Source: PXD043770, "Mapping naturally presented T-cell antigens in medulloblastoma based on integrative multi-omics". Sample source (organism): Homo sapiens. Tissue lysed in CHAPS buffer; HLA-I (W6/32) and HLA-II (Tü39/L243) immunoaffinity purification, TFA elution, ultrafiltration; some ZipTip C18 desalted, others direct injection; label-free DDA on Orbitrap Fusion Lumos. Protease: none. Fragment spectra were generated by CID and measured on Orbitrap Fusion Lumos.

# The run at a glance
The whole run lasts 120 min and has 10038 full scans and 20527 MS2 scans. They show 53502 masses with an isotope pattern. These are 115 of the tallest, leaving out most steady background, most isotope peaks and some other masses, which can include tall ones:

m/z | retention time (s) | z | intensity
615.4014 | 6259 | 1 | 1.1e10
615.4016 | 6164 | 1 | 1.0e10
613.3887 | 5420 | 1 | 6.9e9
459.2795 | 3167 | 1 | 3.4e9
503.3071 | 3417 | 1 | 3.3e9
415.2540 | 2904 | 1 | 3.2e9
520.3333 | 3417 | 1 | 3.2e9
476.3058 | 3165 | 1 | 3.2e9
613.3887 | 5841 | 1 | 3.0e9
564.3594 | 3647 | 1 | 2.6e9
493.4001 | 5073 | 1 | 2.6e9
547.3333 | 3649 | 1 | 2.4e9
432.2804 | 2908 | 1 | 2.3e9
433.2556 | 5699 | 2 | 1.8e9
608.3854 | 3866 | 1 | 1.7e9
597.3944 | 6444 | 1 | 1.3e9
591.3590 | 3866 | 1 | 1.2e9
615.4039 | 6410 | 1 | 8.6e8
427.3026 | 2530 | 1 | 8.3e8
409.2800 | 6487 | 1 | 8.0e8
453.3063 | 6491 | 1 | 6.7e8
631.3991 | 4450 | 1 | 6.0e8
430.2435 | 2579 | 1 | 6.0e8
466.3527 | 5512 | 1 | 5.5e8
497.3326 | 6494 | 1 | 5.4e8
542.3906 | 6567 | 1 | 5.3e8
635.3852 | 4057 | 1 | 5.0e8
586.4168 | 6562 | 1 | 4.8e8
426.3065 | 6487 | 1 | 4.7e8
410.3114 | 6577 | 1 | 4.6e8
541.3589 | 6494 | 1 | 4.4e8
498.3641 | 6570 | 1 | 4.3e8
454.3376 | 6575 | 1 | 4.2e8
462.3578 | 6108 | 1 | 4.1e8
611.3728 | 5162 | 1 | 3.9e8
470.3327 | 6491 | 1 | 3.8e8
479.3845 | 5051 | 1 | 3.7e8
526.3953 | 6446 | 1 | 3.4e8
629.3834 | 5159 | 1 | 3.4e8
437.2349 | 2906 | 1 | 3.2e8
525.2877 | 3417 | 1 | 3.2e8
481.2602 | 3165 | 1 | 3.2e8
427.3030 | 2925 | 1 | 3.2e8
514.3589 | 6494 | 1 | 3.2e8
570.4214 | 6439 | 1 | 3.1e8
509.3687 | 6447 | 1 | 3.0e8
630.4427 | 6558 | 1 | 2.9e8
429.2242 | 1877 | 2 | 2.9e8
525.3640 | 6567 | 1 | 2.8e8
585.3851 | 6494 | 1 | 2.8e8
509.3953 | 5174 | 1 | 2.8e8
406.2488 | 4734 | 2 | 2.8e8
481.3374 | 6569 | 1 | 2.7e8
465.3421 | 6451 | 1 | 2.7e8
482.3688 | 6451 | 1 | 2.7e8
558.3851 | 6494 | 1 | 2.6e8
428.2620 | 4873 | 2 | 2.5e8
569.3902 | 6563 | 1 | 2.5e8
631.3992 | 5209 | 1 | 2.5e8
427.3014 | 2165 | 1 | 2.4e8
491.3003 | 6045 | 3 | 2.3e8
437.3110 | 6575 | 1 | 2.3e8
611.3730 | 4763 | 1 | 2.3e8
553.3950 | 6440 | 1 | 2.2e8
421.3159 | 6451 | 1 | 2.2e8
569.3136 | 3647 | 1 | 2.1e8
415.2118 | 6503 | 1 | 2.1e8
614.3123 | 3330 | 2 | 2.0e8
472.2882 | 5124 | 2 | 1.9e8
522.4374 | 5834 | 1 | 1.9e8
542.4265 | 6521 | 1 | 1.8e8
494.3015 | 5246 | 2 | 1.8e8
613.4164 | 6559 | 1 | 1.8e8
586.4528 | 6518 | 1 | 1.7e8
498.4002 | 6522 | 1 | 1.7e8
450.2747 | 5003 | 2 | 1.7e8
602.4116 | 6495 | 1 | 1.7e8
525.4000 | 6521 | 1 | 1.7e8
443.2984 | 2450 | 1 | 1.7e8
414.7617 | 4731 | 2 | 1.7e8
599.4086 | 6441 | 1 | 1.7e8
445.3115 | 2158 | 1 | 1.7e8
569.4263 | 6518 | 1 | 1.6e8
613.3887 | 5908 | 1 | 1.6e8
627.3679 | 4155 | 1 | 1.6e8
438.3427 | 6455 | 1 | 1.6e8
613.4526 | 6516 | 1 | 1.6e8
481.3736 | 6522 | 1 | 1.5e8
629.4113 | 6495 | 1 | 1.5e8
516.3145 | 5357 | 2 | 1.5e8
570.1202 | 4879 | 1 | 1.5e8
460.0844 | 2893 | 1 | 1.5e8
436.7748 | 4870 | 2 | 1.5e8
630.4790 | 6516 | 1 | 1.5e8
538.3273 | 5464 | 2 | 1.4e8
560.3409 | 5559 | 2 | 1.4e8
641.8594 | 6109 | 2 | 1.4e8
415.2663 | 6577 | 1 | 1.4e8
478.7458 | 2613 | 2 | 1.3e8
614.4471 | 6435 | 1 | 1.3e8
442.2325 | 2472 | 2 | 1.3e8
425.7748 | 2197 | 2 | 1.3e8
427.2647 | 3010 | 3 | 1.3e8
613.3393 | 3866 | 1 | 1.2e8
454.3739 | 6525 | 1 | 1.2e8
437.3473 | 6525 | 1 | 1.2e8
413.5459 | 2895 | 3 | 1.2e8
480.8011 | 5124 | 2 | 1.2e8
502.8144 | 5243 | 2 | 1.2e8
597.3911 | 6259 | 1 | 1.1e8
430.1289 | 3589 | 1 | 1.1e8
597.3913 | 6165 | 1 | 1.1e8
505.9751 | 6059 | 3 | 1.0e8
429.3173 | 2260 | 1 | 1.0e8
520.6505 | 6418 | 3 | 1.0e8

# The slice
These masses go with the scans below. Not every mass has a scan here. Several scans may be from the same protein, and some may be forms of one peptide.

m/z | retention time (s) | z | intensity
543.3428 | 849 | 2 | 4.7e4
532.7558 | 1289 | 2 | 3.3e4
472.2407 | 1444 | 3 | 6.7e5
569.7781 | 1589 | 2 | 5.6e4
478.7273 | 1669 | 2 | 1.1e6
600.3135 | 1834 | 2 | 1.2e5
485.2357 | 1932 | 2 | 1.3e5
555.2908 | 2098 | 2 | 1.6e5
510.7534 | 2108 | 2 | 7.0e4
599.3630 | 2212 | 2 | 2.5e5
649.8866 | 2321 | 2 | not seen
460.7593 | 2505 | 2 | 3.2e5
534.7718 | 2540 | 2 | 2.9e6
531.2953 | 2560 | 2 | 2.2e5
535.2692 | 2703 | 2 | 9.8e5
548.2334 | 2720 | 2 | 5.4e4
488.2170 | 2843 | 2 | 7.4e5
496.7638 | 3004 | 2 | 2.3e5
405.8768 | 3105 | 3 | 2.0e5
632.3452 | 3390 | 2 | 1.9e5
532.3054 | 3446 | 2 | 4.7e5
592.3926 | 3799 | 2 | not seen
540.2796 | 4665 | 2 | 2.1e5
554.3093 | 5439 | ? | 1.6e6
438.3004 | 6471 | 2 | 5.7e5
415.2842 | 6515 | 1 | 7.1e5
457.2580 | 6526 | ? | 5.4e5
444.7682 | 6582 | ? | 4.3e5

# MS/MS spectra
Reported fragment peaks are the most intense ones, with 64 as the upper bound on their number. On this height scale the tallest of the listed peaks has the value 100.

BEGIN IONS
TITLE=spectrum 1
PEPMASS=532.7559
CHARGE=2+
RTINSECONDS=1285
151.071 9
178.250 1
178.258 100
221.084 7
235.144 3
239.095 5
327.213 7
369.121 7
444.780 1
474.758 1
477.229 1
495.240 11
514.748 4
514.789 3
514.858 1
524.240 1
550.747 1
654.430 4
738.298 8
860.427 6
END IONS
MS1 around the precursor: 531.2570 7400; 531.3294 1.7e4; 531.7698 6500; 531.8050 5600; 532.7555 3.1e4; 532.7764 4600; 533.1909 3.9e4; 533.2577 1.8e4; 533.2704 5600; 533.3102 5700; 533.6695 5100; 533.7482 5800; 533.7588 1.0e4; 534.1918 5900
Assignment: GIRPSTTM[+15.9949]EG - fair
From: 3-ketoacyl-CoA thiolase, peroxisomal (ACAA1, P09110), if the peptide is right
Interpreted peaks: b3 = 327.213, b9 2+ = 495.240, p-NH3 2+ = 524.240, y7 = 738.298, b8 = 860.427

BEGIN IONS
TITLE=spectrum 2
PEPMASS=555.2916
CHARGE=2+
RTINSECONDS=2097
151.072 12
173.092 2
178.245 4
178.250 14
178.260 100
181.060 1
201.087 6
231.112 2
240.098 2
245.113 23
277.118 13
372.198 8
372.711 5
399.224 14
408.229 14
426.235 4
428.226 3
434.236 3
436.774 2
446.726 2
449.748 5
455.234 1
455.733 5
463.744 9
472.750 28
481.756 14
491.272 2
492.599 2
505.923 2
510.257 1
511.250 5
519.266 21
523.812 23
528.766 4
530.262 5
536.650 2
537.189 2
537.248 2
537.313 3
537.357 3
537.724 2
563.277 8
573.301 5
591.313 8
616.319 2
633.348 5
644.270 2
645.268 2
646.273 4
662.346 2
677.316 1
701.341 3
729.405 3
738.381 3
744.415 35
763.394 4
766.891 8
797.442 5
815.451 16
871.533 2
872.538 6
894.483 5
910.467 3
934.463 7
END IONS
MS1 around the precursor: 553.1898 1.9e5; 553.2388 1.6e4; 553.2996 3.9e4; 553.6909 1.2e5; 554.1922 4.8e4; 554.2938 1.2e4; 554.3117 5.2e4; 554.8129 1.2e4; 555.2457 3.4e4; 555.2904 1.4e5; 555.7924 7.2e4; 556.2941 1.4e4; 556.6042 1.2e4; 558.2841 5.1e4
Assignment: SQRFPKAEF - firm
From: Albumin (ALB, P02768)
Interpreted peaks: y2-H2O = 277.118, b3 = 372.198, b6 2+ = 372.711, b7-H2O 2+ = 399.224, b7 2+ = 408.229, internal PKAE = 426.235, b8-H2O 2+ = 463.744, b8 2+ = 472.750, a4 = 491.272, b4 = 519.266, y5-H2O = 573.301, y5 = 591.313, b5 = 616.319, y6 = 738.381, b6 = 744.415, b7-H2O = 797.442, b7 = 815.451, y7 = 894.483

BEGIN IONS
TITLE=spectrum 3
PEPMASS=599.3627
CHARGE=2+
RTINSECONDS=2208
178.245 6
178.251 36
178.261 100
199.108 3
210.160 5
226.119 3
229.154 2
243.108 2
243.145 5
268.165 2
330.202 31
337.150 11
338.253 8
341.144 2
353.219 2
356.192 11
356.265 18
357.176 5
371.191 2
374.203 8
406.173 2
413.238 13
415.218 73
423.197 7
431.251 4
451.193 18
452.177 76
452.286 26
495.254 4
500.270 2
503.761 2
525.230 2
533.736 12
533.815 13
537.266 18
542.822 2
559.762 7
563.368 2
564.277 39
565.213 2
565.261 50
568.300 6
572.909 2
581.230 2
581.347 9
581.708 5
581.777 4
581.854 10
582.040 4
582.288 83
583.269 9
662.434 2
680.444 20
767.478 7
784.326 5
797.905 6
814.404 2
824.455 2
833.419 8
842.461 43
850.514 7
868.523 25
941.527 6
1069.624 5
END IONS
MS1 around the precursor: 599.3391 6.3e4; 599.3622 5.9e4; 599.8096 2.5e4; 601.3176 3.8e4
Assignment: KKVPQVSTPTL - firm
From: Albumin (ALB, P02768)
Interpreted peaks: y3 = 330.202, b3-H2O = 338.253, b3 = 356.265, y4-H2O = 413.238, y4 = 431.251, y5-H2O = 500.270, b10 2+ = 533.815, b5-H2O = 563.368, b6-H2O = 662.434, b6 = 680.444, b7 = 767.478, y8-H2O = 824.455, y8 = 842.461, b8-H2O = 850.514, b8 = 868.523, y9 = 941.527, y10 = 1069.624

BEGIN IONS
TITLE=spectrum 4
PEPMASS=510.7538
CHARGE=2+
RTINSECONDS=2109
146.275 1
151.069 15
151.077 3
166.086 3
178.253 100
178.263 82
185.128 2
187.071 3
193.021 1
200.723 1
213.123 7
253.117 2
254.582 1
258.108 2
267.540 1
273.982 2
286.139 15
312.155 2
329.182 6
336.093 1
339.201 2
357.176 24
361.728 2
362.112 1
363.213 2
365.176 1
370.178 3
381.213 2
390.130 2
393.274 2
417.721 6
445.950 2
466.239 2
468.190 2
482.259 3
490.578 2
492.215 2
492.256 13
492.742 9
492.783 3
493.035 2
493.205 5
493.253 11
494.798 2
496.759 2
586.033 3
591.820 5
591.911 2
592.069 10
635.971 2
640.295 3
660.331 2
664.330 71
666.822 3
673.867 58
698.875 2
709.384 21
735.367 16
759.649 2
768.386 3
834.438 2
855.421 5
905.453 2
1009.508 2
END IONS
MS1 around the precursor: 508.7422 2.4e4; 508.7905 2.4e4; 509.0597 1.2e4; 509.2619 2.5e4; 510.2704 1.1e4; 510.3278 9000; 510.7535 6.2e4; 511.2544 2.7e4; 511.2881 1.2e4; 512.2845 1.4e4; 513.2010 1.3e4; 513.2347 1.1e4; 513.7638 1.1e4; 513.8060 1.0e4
Assignment: GEVAPDAKSF - firm
From: Galectin-1 (LGALS1, P09382)
Interpreted peaks: y1 = 166.086, b2 = 187.071, y2 = 253.117, b3 = 286.139, a4 = 329.182, b4 = 357.176, y3 = 381.213, y8 2+ = 417.721, b7 = 640.295, y6 = 664.330, y7 = 735.367, b8 = 768.386, y8 = 834.438, b9 = 855.421

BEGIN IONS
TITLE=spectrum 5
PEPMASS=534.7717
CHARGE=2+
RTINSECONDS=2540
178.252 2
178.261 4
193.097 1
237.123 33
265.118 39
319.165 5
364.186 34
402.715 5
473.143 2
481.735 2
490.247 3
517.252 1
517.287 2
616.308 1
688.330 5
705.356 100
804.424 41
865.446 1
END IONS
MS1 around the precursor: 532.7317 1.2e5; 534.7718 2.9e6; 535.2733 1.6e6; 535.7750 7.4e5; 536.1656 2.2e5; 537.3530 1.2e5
Assignment: TYVPKEFNA - firm
From: Albumin (ALB, P02768)
Interpreted peaks: a2 = 237.123, b2 = 265.118, b3 = 364.186, y7 2+ = 402.715, b8-NH3 2+ = 481.735, b8 2+ = 490.247, internal PKEFN = 616.308, y6-NH3 = 688.330, y6 = 705.356, y7 = 804.424, b7 = 865.446

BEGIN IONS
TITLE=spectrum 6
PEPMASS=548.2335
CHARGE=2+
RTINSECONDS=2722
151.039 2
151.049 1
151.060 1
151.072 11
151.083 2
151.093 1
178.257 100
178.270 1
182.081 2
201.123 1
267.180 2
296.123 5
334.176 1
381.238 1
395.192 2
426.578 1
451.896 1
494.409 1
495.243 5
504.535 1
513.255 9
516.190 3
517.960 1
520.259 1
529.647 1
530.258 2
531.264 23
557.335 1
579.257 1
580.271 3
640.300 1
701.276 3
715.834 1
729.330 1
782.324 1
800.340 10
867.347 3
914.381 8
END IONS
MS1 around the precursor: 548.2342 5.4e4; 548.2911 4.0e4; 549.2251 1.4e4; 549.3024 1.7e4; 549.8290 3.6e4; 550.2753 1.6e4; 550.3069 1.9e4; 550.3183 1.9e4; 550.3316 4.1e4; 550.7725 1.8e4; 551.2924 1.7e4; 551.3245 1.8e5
Assignment: DIDGDGQVNY - firm
From: Calmodulin-1 (CALM1, P0DP23)
Interpreted peaks: y1 = 182.081, a2 = 201.123, y2 = 296.123, y3 = 395.192, b5 = 516.190, y5 = 580.271, b7 = 701.276, b8-H2O = 782.324, b8 = 800.340, y8 = 867.347, b9 = 914.381

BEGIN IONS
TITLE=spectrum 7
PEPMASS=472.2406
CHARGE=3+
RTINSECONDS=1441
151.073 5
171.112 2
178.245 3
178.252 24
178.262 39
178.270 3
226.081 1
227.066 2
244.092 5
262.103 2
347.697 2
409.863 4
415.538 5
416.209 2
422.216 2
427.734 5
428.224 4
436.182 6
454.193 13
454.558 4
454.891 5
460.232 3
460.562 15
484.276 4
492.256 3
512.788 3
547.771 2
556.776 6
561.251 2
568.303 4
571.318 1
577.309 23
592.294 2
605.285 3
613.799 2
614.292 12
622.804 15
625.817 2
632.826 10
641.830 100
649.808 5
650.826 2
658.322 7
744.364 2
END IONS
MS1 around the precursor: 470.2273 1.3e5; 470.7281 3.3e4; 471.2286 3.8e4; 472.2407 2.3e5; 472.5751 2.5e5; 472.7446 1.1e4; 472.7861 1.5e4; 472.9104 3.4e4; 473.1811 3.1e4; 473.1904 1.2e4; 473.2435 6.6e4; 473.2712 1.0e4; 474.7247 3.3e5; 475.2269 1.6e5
Assignment: VAHRFKDLGEEN - firm
From: Albumin (ALB, P02768)
Interpreted peaks: b2 = 171.112, y2-H2O = 244.092, y2 = 262.103, y10 3+ = 415.538, b7 2+ = 427.734, b8 2+ = 484.276, b9 2+ = 512.788, y5 = 561.251, b10-H2O 2+ = 568.303, b10 2+ = 577.309, y10-H2O 2+ = 613.799, y10-NH3 2+ = 614.292, y10 2+ = 622.804, b11-H2O 2+ = 632.826, b11 2+ = 641.830, y11-NH3 2+ = 649.808, y11 2+ = 658.322

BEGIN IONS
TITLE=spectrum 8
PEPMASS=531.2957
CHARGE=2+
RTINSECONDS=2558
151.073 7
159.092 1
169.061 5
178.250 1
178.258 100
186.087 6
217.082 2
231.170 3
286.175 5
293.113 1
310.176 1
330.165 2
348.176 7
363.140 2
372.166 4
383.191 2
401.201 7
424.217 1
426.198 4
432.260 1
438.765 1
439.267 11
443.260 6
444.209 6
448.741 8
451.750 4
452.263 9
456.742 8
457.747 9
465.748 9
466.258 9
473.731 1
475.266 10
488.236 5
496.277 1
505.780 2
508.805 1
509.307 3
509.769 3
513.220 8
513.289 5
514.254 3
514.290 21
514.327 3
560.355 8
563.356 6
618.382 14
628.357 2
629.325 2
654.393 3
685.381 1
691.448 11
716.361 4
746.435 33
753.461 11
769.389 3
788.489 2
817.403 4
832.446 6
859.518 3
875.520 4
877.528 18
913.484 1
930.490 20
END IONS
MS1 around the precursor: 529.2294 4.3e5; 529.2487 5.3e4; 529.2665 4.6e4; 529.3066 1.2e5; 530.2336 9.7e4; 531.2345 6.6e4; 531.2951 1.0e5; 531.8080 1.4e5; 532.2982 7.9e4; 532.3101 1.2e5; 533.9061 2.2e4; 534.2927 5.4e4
Assignment: GESGLGKSTLI - firm
From: Septin-2 (SEPTIN2, Q15019) (or a close relative)
Interpreted peaks: b2-H2O = 169.061, b5-H2O = 426.198, b5 = 444.209, b10-H2O 2+ = 456.742, b10 2+ = 465.748, y6 = 618.382, b7 = 629.325, b8 = 716.361, y8 = 788.489, b9 = 817.403, y9 = 875.520, b10 = 930.490
Apparently also in the isolation window: GQWKKGFVL, charge 2, m/z 531.81; its peaks: b2 = 186.087, y2 = 231.170, b3 = 372.166, y5 = 563.356, b5 = 628.357, b6 = 685.381, y6 = 691.448, b7 = 832.446, y7 = 877.528

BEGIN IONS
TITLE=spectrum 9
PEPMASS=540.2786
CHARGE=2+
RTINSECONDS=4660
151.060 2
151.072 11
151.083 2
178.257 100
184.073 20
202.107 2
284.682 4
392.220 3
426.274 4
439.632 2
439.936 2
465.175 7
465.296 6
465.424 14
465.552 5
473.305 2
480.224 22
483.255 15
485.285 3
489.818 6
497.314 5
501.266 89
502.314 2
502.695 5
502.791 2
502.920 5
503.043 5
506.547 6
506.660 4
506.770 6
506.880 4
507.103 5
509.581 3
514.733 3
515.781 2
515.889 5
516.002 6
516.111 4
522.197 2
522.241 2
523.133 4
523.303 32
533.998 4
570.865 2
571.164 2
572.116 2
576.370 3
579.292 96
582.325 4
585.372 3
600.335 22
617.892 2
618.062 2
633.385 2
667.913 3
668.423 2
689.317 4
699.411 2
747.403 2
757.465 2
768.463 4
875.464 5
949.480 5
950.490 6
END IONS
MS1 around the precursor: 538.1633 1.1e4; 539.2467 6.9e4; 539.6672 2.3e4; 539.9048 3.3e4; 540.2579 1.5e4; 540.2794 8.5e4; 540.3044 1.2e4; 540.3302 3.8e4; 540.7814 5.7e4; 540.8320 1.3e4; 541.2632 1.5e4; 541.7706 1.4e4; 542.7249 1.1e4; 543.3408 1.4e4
Assignment: ATASGIVFQW - good
From: Secretion-regulating guanine nucleotide exchange factor (SERGEF, Q9UGK8)
Interpreted peaks: y3 = 480.224, b6-H2O = 483.255, b6 = 501.266, y4 = 579.292, b7-H2O = 582.325, b7 = 600.335, b8 = 747.403, b9 = 875.464

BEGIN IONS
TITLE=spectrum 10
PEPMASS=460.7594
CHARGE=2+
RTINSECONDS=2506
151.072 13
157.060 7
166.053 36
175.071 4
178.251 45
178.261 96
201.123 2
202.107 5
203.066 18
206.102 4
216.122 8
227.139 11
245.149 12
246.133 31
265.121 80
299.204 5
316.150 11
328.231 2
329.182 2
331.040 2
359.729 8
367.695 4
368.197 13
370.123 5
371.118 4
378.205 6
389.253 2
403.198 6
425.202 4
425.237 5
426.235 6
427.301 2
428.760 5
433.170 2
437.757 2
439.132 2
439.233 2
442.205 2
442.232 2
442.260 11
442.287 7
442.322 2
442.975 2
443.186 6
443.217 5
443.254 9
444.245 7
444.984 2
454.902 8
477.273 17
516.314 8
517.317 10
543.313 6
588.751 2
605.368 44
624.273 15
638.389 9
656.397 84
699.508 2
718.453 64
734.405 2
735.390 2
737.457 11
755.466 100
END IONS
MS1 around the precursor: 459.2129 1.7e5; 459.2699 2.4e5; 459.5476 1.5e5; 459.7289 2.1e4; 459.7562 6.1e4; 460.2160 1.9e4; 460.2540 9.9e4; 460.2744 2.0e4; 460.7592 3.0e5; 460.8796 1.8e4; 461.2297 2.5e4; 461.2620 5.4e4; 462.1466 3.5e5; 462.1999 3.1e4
Assignment: SDLKVIVM[+15.9949] - firm
From: ATP-dependent RNA helicase DHX15 (DHX15, O43143)
Interpreted peaks: y1 = 166.053, a2 = 175.071, y2-CH4SO = 201.123, b2 = 203.066, y2 = 265.121, b3 = 316.150, y6 2+ = 359.729, y3 = 378.205, b4-H2O = 426.235, p-CH4SO 2+ = 428.760, b4 = 444.245, y4 = 477.273, b5 = 543.313, y5 = 605.368, b6-H2O = 638.389, b6 = 656.397, y6 = 718.453, b7-H2O = 737.457, b7 = 755.466

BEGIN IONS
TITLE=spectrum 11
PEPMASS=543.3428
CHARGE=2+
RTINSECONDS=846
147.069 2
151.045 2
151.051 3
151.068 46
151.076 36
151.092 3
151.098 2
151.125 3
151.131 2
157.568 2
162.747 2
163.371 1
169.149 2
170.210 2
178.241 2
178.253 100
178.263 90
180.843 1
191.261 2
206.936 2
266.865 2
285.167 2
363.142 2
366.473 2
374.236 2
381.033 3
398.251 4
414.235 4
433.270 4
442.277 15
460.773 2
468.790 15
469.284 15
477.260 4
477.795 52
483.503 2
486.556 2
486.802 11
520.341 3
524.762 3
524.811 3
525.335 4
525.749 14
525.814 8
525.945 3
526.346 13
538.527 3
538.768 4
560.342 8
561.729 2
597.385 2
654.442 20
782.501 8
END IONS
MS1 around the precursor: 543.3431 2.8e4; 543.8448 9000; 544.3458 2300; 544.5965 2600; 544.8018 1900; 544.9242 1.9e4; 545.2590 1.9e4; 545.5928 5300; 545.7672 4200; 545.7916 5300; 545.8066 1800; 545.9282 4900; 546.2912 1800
Assignment: RQIKKQTAL - firm
From: Albumin (ALB, P02768)
Interpreted peaks: b2 = 285.167, b3 = 398.251, y4-H2O = 414.235, b7-H2O 2+ = 433.270, b7 2+ = 442.277, b8-H2O 2+ = 468.790, b8-NH3 2+ = 469.284, b8 2+ = 477.795, b4 = 526.346, y5 = 560.342, b5 = 654.442, b6 = 782.501

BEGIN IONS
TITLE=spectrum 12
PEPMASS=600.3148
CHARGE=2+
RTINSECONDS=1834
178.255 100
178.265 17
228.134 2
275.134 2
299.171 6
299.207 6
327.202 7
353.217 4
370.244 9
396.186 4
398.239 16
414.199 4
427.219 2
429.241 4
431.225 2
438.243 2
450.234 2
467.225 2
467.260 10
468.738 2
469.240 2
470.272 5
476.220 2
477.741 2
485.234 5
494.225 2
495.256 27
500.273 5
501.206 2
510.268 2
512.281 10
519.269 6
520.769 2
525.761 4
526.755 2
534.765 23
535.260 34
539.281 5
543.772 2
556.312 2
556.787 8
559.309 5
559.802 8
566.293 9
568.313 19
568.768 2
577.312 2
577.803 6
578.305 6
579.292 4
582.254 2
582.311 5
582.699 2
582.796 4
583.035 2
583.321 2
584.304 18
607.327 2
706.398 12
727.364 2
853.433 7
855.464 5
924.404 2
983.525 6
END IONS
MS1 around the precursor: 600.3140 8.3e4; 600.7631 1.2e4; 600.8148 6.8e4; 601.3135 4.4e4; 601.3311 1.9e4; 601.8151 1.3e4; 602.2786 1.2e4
Assignment: AELRHVM[+15.9949]TNL - good
From: Calmodulin-1 (CALM1, P0DP23)
Interpreted peaks: y2-H2O = 228.134, b7 2+ = 427.219, b8-H2O 2+ = 468.738, b8-H2O 2+ M+1 = 469.240, b4 = 470.272, y4-H2O = 476.220, b8 2+ = 477.741, y4 = 494.225, y8 2+ = 500.273, b9-H2O 2+ = 525.761, b9 2+ = 534.765, p-CH4SO 2+ = 568.313, b5 = 607.327, b6 = 706.398, b7 = 853.433

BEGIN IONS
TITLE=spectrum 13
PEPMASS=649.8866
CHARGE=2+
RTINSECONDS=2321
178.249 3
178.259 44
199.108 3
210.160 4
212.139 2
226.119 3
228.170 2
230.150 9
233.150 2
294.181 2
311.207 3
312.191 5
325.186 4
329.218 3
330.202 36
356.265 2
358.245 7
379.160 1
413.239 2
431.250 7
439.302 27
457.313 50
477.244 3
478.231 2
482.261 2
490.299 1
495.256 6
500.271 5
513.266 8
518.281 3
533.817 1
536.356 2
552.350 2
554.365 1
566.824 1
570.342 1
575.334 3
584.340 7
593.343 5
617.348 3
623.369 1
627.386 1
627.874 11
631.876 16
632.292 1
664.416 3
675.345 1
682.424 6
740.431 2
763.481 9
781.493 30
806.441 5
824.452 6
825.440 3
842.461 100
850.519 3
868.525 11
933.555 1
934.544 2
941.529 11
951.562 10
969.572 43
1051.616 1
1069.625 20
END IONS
Compared with scan 3, the neutral mass is about 101.05 Da heavier. The peaks in common include scan 3's y3, y4, y8, y9 and y10. Moved by the same mass, divided by the ion's charge: scan 3's b3 to 457.313 (b4 here), b6 to 781.493 (b7 here), b7 to 868.525 (b8 here), b8 to 969.572 (b9 here), b10 2+ to 584.340 (b11 2+ here).
Assignment: TKKVPQVSTPTL - firm
From: Albumin (ALB, P02768)
Interpreted peaks: internal TP = 199.108, b2-H2O = 212.139, internal PQ = 226.119, internal KV = 228.170, b2 = 230.150, y2 = 233.150, y3-H2O = 312.191, internal VPQ = 325.186, y3 = 330.202, internal KKV = 356.265, b3 = 358.245, y4-H2O = 413.239, y4 = 431.250, b4-H2O = 439.302, b4 = 457.313, y5-H2O = 500.271, internal PQVST = 513.266, y5 = 518.281, b10 2+ = 533.817, b5-H2O = 536.356, b5 = 554.365, b11-H2O 2+ = 575.334, b11 2+ = 584.340, y6 = 617.348, b6-H2O = 664.416, b6 = 682.424, b7-H2O = 763.481, b7 = 781.493, y8-H2O = 824.452, y8-NH3 = 825.440, y8 = 842.461, b8-H2O = 850.519, b8 = 868.525, y9 = 941.529, b9-H2O = 951.562, b9 = 969.572, y10-H2O = 1051.616, y10 = 1069.625

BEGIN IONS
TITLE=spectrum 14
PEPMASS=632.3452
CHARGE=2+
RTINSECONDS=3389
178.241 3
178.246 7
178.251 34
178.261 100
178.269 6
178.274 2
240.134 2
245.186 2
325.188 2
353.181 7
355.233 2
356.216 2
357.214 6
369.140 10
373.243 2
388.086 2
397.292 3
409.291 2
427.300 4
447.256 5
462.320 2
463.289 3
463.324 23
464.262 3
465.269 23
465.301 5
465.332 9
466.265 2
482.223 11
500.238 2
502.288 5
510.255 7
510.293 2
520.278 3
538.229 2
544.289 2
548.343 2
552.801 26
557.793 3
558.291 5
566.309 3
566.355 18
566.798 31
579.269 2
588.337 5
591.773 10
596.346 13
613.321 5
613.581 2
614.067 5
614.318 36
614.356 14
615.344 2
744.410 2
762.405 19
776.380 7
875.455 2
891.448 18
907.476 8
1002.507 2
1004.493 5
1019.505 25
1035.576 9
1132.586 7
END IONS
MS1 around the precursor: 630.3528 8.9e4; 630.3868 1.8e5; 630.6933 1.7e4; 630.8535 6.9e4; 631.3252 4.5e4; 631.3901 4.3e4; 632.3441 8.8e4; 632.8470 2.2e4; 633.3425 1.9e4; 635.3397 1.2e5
Assignment: VEKYIEEQLL - firm
From: ADP-ribosylation factor-like protein 2-binding protein (ARL2BP, Q9Y2Y0)
Interpreted peaks: y2 = 245.186, y3-H2O = 355.233, y3-NH3 = 356.216, b3 = 357.214, y3 = 373.243, internal IEEQ = 500.238, y4 = 502.288, b8 2+ = 510.255, b4 = 520.278, b9-H2O 2+ = 557.793, b9-NH3 2+ = 558.291, b9 2+ = 566.798, y5-H2O = 613.321, b5-H2O = 615.344, y6 = 744.410, b6 = 762.405, b7 = 891.448, y7 = 907.476, b8 = 1019.505, y8 = 1035.576, b9 = 1132.586

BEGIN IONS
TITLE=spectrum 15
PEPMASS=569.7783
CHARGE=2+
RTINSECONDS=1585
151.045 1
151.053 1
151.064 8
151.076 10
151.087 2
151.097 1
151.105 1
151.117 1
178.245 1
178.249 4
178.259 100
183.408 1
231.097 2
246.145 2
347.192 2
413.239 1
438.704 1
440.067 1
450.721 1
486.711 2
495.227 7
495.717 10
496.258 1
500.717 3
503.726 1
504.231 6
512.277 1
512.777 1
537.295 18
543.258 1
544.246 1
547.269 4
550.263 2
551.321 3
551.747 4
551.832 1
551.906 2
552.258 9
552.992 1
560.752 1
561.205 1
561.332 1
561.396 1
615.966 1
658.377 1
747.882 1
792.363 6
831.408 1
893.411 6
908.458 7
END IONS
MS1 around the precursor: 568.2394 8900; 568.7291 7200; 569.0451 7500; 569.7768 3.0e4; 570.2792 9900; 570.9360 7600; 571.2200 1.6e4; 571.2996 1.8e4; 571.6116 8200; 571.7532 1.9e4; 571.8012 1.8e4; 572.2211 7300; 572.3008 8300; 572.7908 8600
Assignment: TEYRNQTNL - firm
From: TRPM8 channel-associated factor 1 (TCAF1, Q9Y4C2)
Interpreted peaks: b2 = 231.097, y2 = 246.145, y3 = 347.192, b8-H2O 2+ = 495.227, b8-NH3 2+ = 495.717, b8 2+ = 504.231, b4 = 550.263, b6 = 792.363, b7 = 893.411, y7 = 908.458

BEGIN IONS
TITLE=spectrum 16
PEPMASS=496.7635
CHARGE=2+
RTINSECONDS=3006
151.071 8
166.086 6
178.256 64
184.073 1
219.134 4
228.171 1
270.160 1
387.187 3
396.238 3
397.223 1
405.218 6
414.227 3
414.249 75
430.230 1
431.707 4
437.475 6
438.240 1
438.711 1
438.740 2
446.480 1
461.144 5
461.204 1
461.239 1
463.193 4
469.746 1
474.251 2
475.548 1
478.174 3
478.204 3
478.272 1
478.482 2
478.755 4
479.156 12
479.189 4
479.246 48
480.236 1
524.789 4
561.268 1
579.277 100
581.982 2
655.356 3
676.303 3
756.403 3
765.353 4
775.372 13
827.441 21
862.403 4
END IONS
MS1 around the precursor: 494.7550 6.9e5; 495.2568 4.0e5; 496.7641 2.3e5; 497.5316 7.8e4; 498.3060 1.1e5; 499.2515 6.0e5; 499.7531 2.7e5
Assignment: KVWPGSTAF - firm
From: Lysosomal alpha-glucosidase (GAA, P10253)
Interpreted peaks: y1 = 166.086, b2 = 228.171, b3-H2O = 396.238, b3-NH3 = 397.223, b8-H2O 2+ = 405.218, b8 2+ = 414.227, b3 = 414.249, y6-H2O = 561.268, y6 = 579.277, b6 = 655.356, b7 = 756.403, y7 = 765.353, b8 = 827.441

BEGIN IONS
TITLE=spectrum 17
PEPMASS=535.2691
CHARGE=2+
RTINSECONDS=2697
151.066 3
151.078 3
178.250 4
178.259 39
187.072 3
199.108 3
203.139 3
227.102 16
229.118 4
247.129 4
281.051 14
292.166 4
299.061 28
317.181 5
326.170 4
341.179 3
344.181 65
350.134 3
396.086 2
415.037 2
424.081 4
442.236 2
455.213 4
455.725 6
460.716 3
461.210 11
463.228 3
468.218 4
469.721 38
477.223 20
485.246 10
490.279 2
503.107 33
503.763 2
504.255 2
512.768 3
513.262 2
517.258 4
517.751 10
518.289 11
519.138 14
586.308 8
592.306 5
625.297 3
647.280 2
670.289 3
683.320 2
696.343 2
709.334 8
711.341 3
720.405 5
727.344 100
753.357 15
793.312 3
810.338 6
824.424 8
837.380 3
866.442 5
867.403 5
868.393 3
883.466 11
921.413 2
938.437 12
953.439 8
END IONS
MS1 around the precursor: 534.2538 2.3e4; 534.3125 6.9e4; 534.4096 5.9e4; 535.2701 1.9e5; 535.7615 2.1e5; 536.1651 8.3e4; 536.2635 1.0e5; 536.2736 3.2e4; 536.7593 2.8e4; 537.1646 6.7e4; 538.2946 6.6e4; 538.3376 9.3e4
Assignment: GEYKFQNAL - firm
From: Albumin (ALB, P02768)
Interpreted peaks: b2 = 187.072, y2 = 203.139, y3 = 317.181, b3 = 350.134, y7 2+ = 442.236, b8-H2O 2+ = 460.716, b8 2+ = 469.721, y5 = 592.306, b5 = 625.297, y6 = 720.405, b6 = 753.357, y7-NH3 = 866.442, b7 = 867.403, y7 = 883.466, b8-NH3 = 921.413, b8 = 938.437

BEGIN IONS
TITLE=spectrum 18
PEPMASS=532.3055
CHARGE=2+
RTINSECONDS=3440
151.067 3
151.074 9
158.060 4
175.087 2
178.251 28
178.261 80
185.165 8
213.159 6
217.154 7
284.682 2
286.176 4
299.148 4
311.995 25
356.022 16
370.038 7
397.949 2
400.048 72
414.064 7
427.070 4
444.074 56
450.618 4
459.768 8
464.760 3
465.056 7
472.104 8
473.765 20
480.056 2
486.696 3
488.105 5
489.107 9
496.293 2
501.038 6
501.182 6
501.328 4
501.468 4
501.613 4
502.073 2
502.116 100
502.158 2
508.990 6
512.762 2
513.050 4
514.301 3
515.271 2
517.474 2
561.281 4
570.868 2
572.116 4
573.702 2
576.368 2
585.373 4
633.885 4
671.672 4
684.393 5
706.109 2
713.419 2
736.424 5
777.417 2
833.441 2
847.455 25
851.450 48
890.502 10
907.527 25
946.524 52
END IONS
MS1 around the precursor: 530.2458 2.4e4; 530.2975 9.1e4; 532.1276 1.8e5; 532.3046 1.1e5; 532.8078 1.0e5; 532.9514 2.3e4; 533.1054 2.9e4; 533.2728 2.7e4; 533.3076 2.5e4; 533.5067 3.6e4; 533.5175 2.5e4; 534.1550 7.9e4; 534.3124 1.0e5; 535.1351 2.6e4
Assignment: VLDDKLYVV - firm
From: Kelch-like protein 5 (KLHL5, Q96PQ7)
Interpreted peaks: a2 = 185.165, b2 = 213.159, y2 = 217.154, b8-H2O 2+ = 464.760, b8 2+ = 473.765, b6 = 684.393, y6 = 736.424, y7-H2O = 833.441, b7 = 847.455, y7 = 851.450, b8 = 946.524

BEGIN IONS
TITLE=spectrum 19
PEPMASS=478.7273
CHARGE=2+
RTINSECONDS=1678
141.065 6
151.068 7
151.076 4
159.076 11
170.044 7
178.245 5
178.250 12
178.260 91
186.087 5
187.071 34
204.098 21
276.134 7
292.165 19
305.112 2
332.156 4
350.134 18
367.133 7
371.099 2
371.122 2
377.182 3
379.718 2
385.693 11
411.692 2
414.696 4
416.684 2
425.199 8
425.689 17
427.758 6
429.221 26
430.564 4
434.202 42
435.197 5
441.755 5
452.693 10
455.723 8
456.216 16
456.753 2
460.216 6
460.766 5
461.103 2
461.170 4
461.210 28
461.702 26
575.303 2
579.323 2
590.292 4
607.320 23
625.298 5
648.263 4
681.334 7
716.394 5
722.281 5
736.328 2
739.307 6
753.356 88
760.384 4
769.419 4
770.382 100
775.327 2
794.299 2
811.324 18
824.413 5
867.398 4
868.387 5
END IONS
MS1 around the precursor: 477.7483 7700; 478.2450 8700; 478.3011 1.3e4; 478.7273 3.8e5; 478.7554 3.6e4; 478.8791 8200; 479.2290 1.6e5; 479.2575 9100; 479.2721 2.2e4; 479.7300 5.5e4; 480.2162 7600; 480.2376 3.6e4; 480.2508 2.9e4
Compared with scan 17, the neutral mass is about 113.08 Da lighter. Recurring here: that scan's b2, b3, b5, b6 and b7. Moved by the same mass, divided by the ion's charge: scan 17's y3 to 204.098 (y2 here), y6 to 607.320 (y5 here), y7 to 770.382 (y6 here), y7 2+ to 385.693 (y6 2+ here).
Assignment: GEYKFQNA - firm
From: Albumin (ALB, P02768)
Interpreted peaks: a2 = 159.076, y2-H2O = 186.087, b2 = 187.071, y2 = 204.098, internal FQ = 276.134, internal YK = 292.165, y3 = 332.156, b3 = 350.134, b6 2+ = 377.182, y6 2+ = 385.693, b7-H2O 2+ = 425.199, b7-NH3 2+ = 425.689, b7 2+ = 434.202, b4-H2O = 460.216, y5-NH3 = 590.292, y5 = 607.320, b5 = 625.298, b6-NH3 = 736.328, b6 = 753.356, y6 = 770.382, b7 = 867.398

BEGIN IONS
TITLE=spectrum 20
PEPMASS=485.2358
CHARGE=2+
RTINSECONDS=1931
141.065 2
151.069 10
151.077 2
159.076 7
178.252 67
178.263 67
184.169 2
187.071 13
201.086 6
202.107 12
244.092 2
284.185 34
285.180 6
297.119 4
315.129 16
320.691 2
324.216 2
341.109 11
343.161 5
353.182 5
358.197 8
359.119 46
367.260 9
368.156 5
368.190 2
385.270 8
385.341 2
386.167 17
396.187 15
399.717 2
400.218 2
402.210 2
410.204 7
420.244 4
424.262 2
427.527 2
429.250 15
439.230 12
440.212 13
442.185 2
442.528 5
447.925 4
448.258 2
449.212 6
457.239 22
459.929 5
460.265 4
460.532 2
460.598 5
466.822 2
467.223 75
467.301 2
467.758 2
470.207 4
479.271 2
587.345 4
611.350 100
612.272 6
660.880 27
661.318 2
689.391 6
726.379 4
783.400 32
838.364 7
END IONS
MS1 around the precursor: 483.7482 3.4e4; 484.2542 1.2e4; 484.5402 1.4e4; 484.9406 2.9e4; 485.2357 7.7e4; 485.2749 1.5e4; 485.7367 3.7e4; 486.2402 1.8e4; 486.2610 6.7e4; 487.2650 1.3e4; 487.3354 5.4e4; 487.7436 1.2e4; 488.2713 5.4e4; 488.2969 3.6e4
Assignment: GEGDPRPEL - firm
From: Rho guanine nucleotide exchange factor 17 (ARHGEF17, Q96PE2)
Interpreted peaks: a2 = 159.076, b2 = 187.071, b3 = 244.092, b4-H2O = 341.109, y3 = 358.197, b4 = 359.119, y5 = 611.350, b6 = 612.272, y6 = 726.379, y7 = 783.400, b8 = 838.364

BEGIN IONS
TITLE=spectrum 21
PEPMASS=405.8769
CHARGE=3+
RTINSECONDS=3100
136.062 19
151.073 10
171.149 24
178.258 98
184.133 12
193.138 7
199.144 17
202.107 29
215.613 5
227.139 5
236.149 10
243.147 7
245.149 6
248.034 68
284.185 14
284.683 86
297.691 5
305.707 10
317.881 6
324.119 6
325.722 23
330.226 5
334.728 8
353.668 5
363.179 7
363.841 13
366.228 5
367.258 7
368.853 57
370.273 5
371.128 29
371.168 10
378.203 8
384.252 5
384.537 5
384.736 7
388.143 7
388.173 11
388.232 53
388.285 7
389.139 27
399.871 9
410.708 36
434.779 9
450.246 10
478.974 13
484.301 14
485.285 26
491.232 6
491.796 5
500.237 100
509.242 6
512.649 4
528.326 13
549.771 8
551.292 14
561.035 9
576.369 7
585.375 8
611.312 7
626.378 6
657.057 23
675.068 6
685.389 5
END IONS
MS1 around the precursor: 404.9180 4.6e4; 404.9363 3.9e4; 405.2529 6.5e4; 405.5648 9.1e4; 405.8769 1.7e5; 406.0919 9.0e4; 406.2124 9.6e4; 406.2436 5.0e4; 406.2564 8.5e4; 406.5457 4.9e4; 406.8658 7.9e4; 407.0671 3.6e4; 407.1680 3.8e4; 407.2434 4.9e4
Assignment: no peptide assigned

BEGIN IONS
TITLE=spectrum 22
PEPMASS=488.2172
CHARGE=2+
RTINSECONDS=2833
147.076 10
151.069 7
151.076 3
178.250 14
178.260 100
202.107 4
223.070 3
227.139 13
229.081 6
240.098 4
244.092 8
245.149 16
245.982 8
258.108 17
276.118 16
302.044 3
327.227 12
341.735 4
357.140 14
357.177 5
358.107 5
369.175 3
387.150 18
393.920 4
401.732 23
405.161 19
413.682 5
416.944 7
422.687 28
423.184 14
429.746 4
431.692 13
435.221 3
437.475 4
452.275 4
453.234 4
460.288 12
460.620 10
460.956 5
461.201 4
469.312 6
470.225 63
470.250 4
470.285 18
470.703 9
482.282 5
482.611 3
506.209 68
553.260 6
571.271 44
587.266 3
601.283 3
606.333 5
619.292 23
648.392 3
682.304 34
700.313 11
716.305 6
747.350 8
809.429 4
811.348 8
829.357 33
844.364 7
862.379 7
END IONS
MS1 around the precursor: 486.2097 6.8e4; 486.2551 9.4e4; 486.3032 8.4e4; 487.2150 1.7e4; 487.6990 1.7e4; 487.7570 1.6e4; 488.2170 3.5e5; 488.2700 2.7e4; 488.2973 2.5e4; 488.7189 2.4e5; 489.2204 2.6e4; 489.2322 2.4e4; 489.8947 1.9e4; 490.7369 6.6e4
Assignment: [+42.0106]-ADQLTEEQ - firm
From: Calmodulin-1 (CALM1, P0DP23) (or a close relative)
Interpreted peaks: y1 = 147.076, b2 = 229.081, internal DQ = 244.092, y2-H2O = 258.108, y2 = 276.118, b3 = 357.140, internal DQL = 357.177, y3-H2O = 387.150, y3 = 405.161, b4 = 470.225, y4 = 506.209, b5-H2O = 553.260, b5 = 571.271, y5-H2O = 601.283, y5 = 619.292, b6-H2O = 682.304, b6 = 700.313, y6 = 747.350, b7-H2O = 811.348, b7 = 829.357, y7-H2O = 844.364, y7 = 862.379

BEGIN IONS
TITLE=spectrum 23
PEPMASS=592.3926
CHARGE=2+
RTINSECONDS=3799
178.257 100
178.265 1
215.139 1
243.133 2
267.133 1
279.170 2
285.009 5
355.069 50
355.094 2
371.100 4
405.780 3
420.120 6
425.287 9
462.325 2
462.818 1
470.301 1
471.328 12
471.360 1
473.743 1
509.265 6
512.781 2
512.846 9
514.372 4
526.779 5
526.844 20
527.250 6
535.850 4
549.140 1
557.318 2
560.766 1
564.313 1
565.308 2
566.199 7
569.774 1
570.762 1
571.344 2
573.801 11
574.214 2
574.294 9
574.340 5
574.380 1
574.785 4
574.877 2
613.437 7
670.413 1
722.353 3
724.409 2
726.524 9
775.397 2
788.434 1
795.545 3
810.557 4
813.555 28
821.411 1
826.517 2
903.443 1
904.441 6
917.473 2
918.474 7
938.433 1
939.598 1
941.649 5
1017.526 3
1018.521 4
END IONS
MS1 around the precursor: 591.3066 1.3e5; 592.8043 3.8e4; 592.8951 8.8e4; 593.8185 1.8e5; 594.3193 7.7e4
Assignment: LEKSLVRLLL - firm
From: Ribonuclease pancreatic (RNASE1, P07998)
Interpreted peaks: a2 = 215.139, b2 = 243.133, y8-H2O 2+ = 462.325, y8-NH3 2+ = 462.818, b8 2+ = 470.301, y8 2+ = 471.328, y4 = 514.372, b9 2+ = 526.844, y9 2+ = 535.850, b5 = 571.344, y5 = 613.437, b6 = 670.413, y6 = 726.524, y7-H2O = 795.545, y7 = 813.555, b7 = 826.517, b8 = 939.598, y8 = 941.649

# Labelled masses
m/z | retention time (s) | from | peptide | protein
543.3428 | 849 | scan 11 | RQIKKQTAL | ALB
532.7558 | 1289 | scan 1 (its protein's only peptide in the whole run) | GIRPSTTM[+15.9949]EG (uncertain) | ACAA1, if the peptide is right (rests on one peptide)
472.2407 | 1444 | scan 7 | VAHRFKDLGEEN | ALB
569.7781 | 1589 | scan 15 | TEYRNQTNL | TCAF1
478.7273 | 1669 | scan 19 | GEYKFQNA | ALB
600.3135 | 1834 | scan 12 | AELRHVM[+15.9949]TNL | CALM1
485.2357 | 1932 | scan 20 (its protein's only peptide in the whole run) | GEGDPRPEL | ARHGEF17 (rests on one peptide)
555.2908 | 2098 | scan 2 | SQRFPKAEF | ALB
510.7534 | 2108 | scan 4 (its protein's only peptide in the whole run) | GEVAPDAKSF | LGALS1 (rests on one peptide)
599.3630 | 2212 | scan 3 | KKVPQVSTPTL | ALB
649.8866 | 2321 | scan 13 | TKKVPQVSTPTL | ALB
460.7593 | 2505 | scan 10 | SDLKVIVM[+15.9949] | DHX15
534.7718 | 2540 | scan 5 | TYVPKEFNA | ALB
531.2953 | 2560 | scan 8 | GESGLGKSTLI | SEPTIN2 (or a close relative)
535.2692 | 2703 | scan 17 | GEYKFQNAL | ALB
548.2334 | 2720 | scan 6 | DIDGDGQVNY | CALM1
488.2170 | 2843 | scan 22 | [+42.0106]-ADQLTEEQ | CALM1 (or a close relative)
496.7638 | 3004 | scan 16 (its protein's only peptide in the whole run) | KVWPGSTAF | GAA (rests on one peptide)
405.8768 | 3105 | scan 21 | unassigned | -
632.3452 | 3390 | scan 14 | VEKYIEEQLL | ARL2BP
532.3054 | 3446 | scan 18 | VLDDKLYVV | KLHL5
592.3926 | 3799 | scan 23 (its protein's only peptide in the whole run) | LEKSLVRLLL | RNASE1 (rests on one peptide)
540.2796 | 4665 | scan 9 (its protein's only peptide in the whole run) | ATASGIVFQW | SERGEF (rests on one peptide)
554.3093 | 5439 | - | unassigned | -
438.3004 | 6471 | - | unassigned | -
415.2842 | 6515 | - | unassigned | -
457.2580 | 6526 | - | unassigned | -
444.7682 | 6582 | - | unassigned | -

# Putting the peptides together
- Scans 2, 3, 5, 7, 11, 13, 17 and 19: 8 peptides of Albumin (ALB, P02768). These scans cover residues 31-42, 244-252, 423-431, 436-447, 520-528 and 545-553 of its 609 residues.
- Scans 6, 12 and 22: 3 peptides of Calmodulin-1 (CALM1, P0DP23). These scans cover residues 2-9, 104-113 and 130-139 of its 149 residues. 1 of the peptides could also come from a close relative.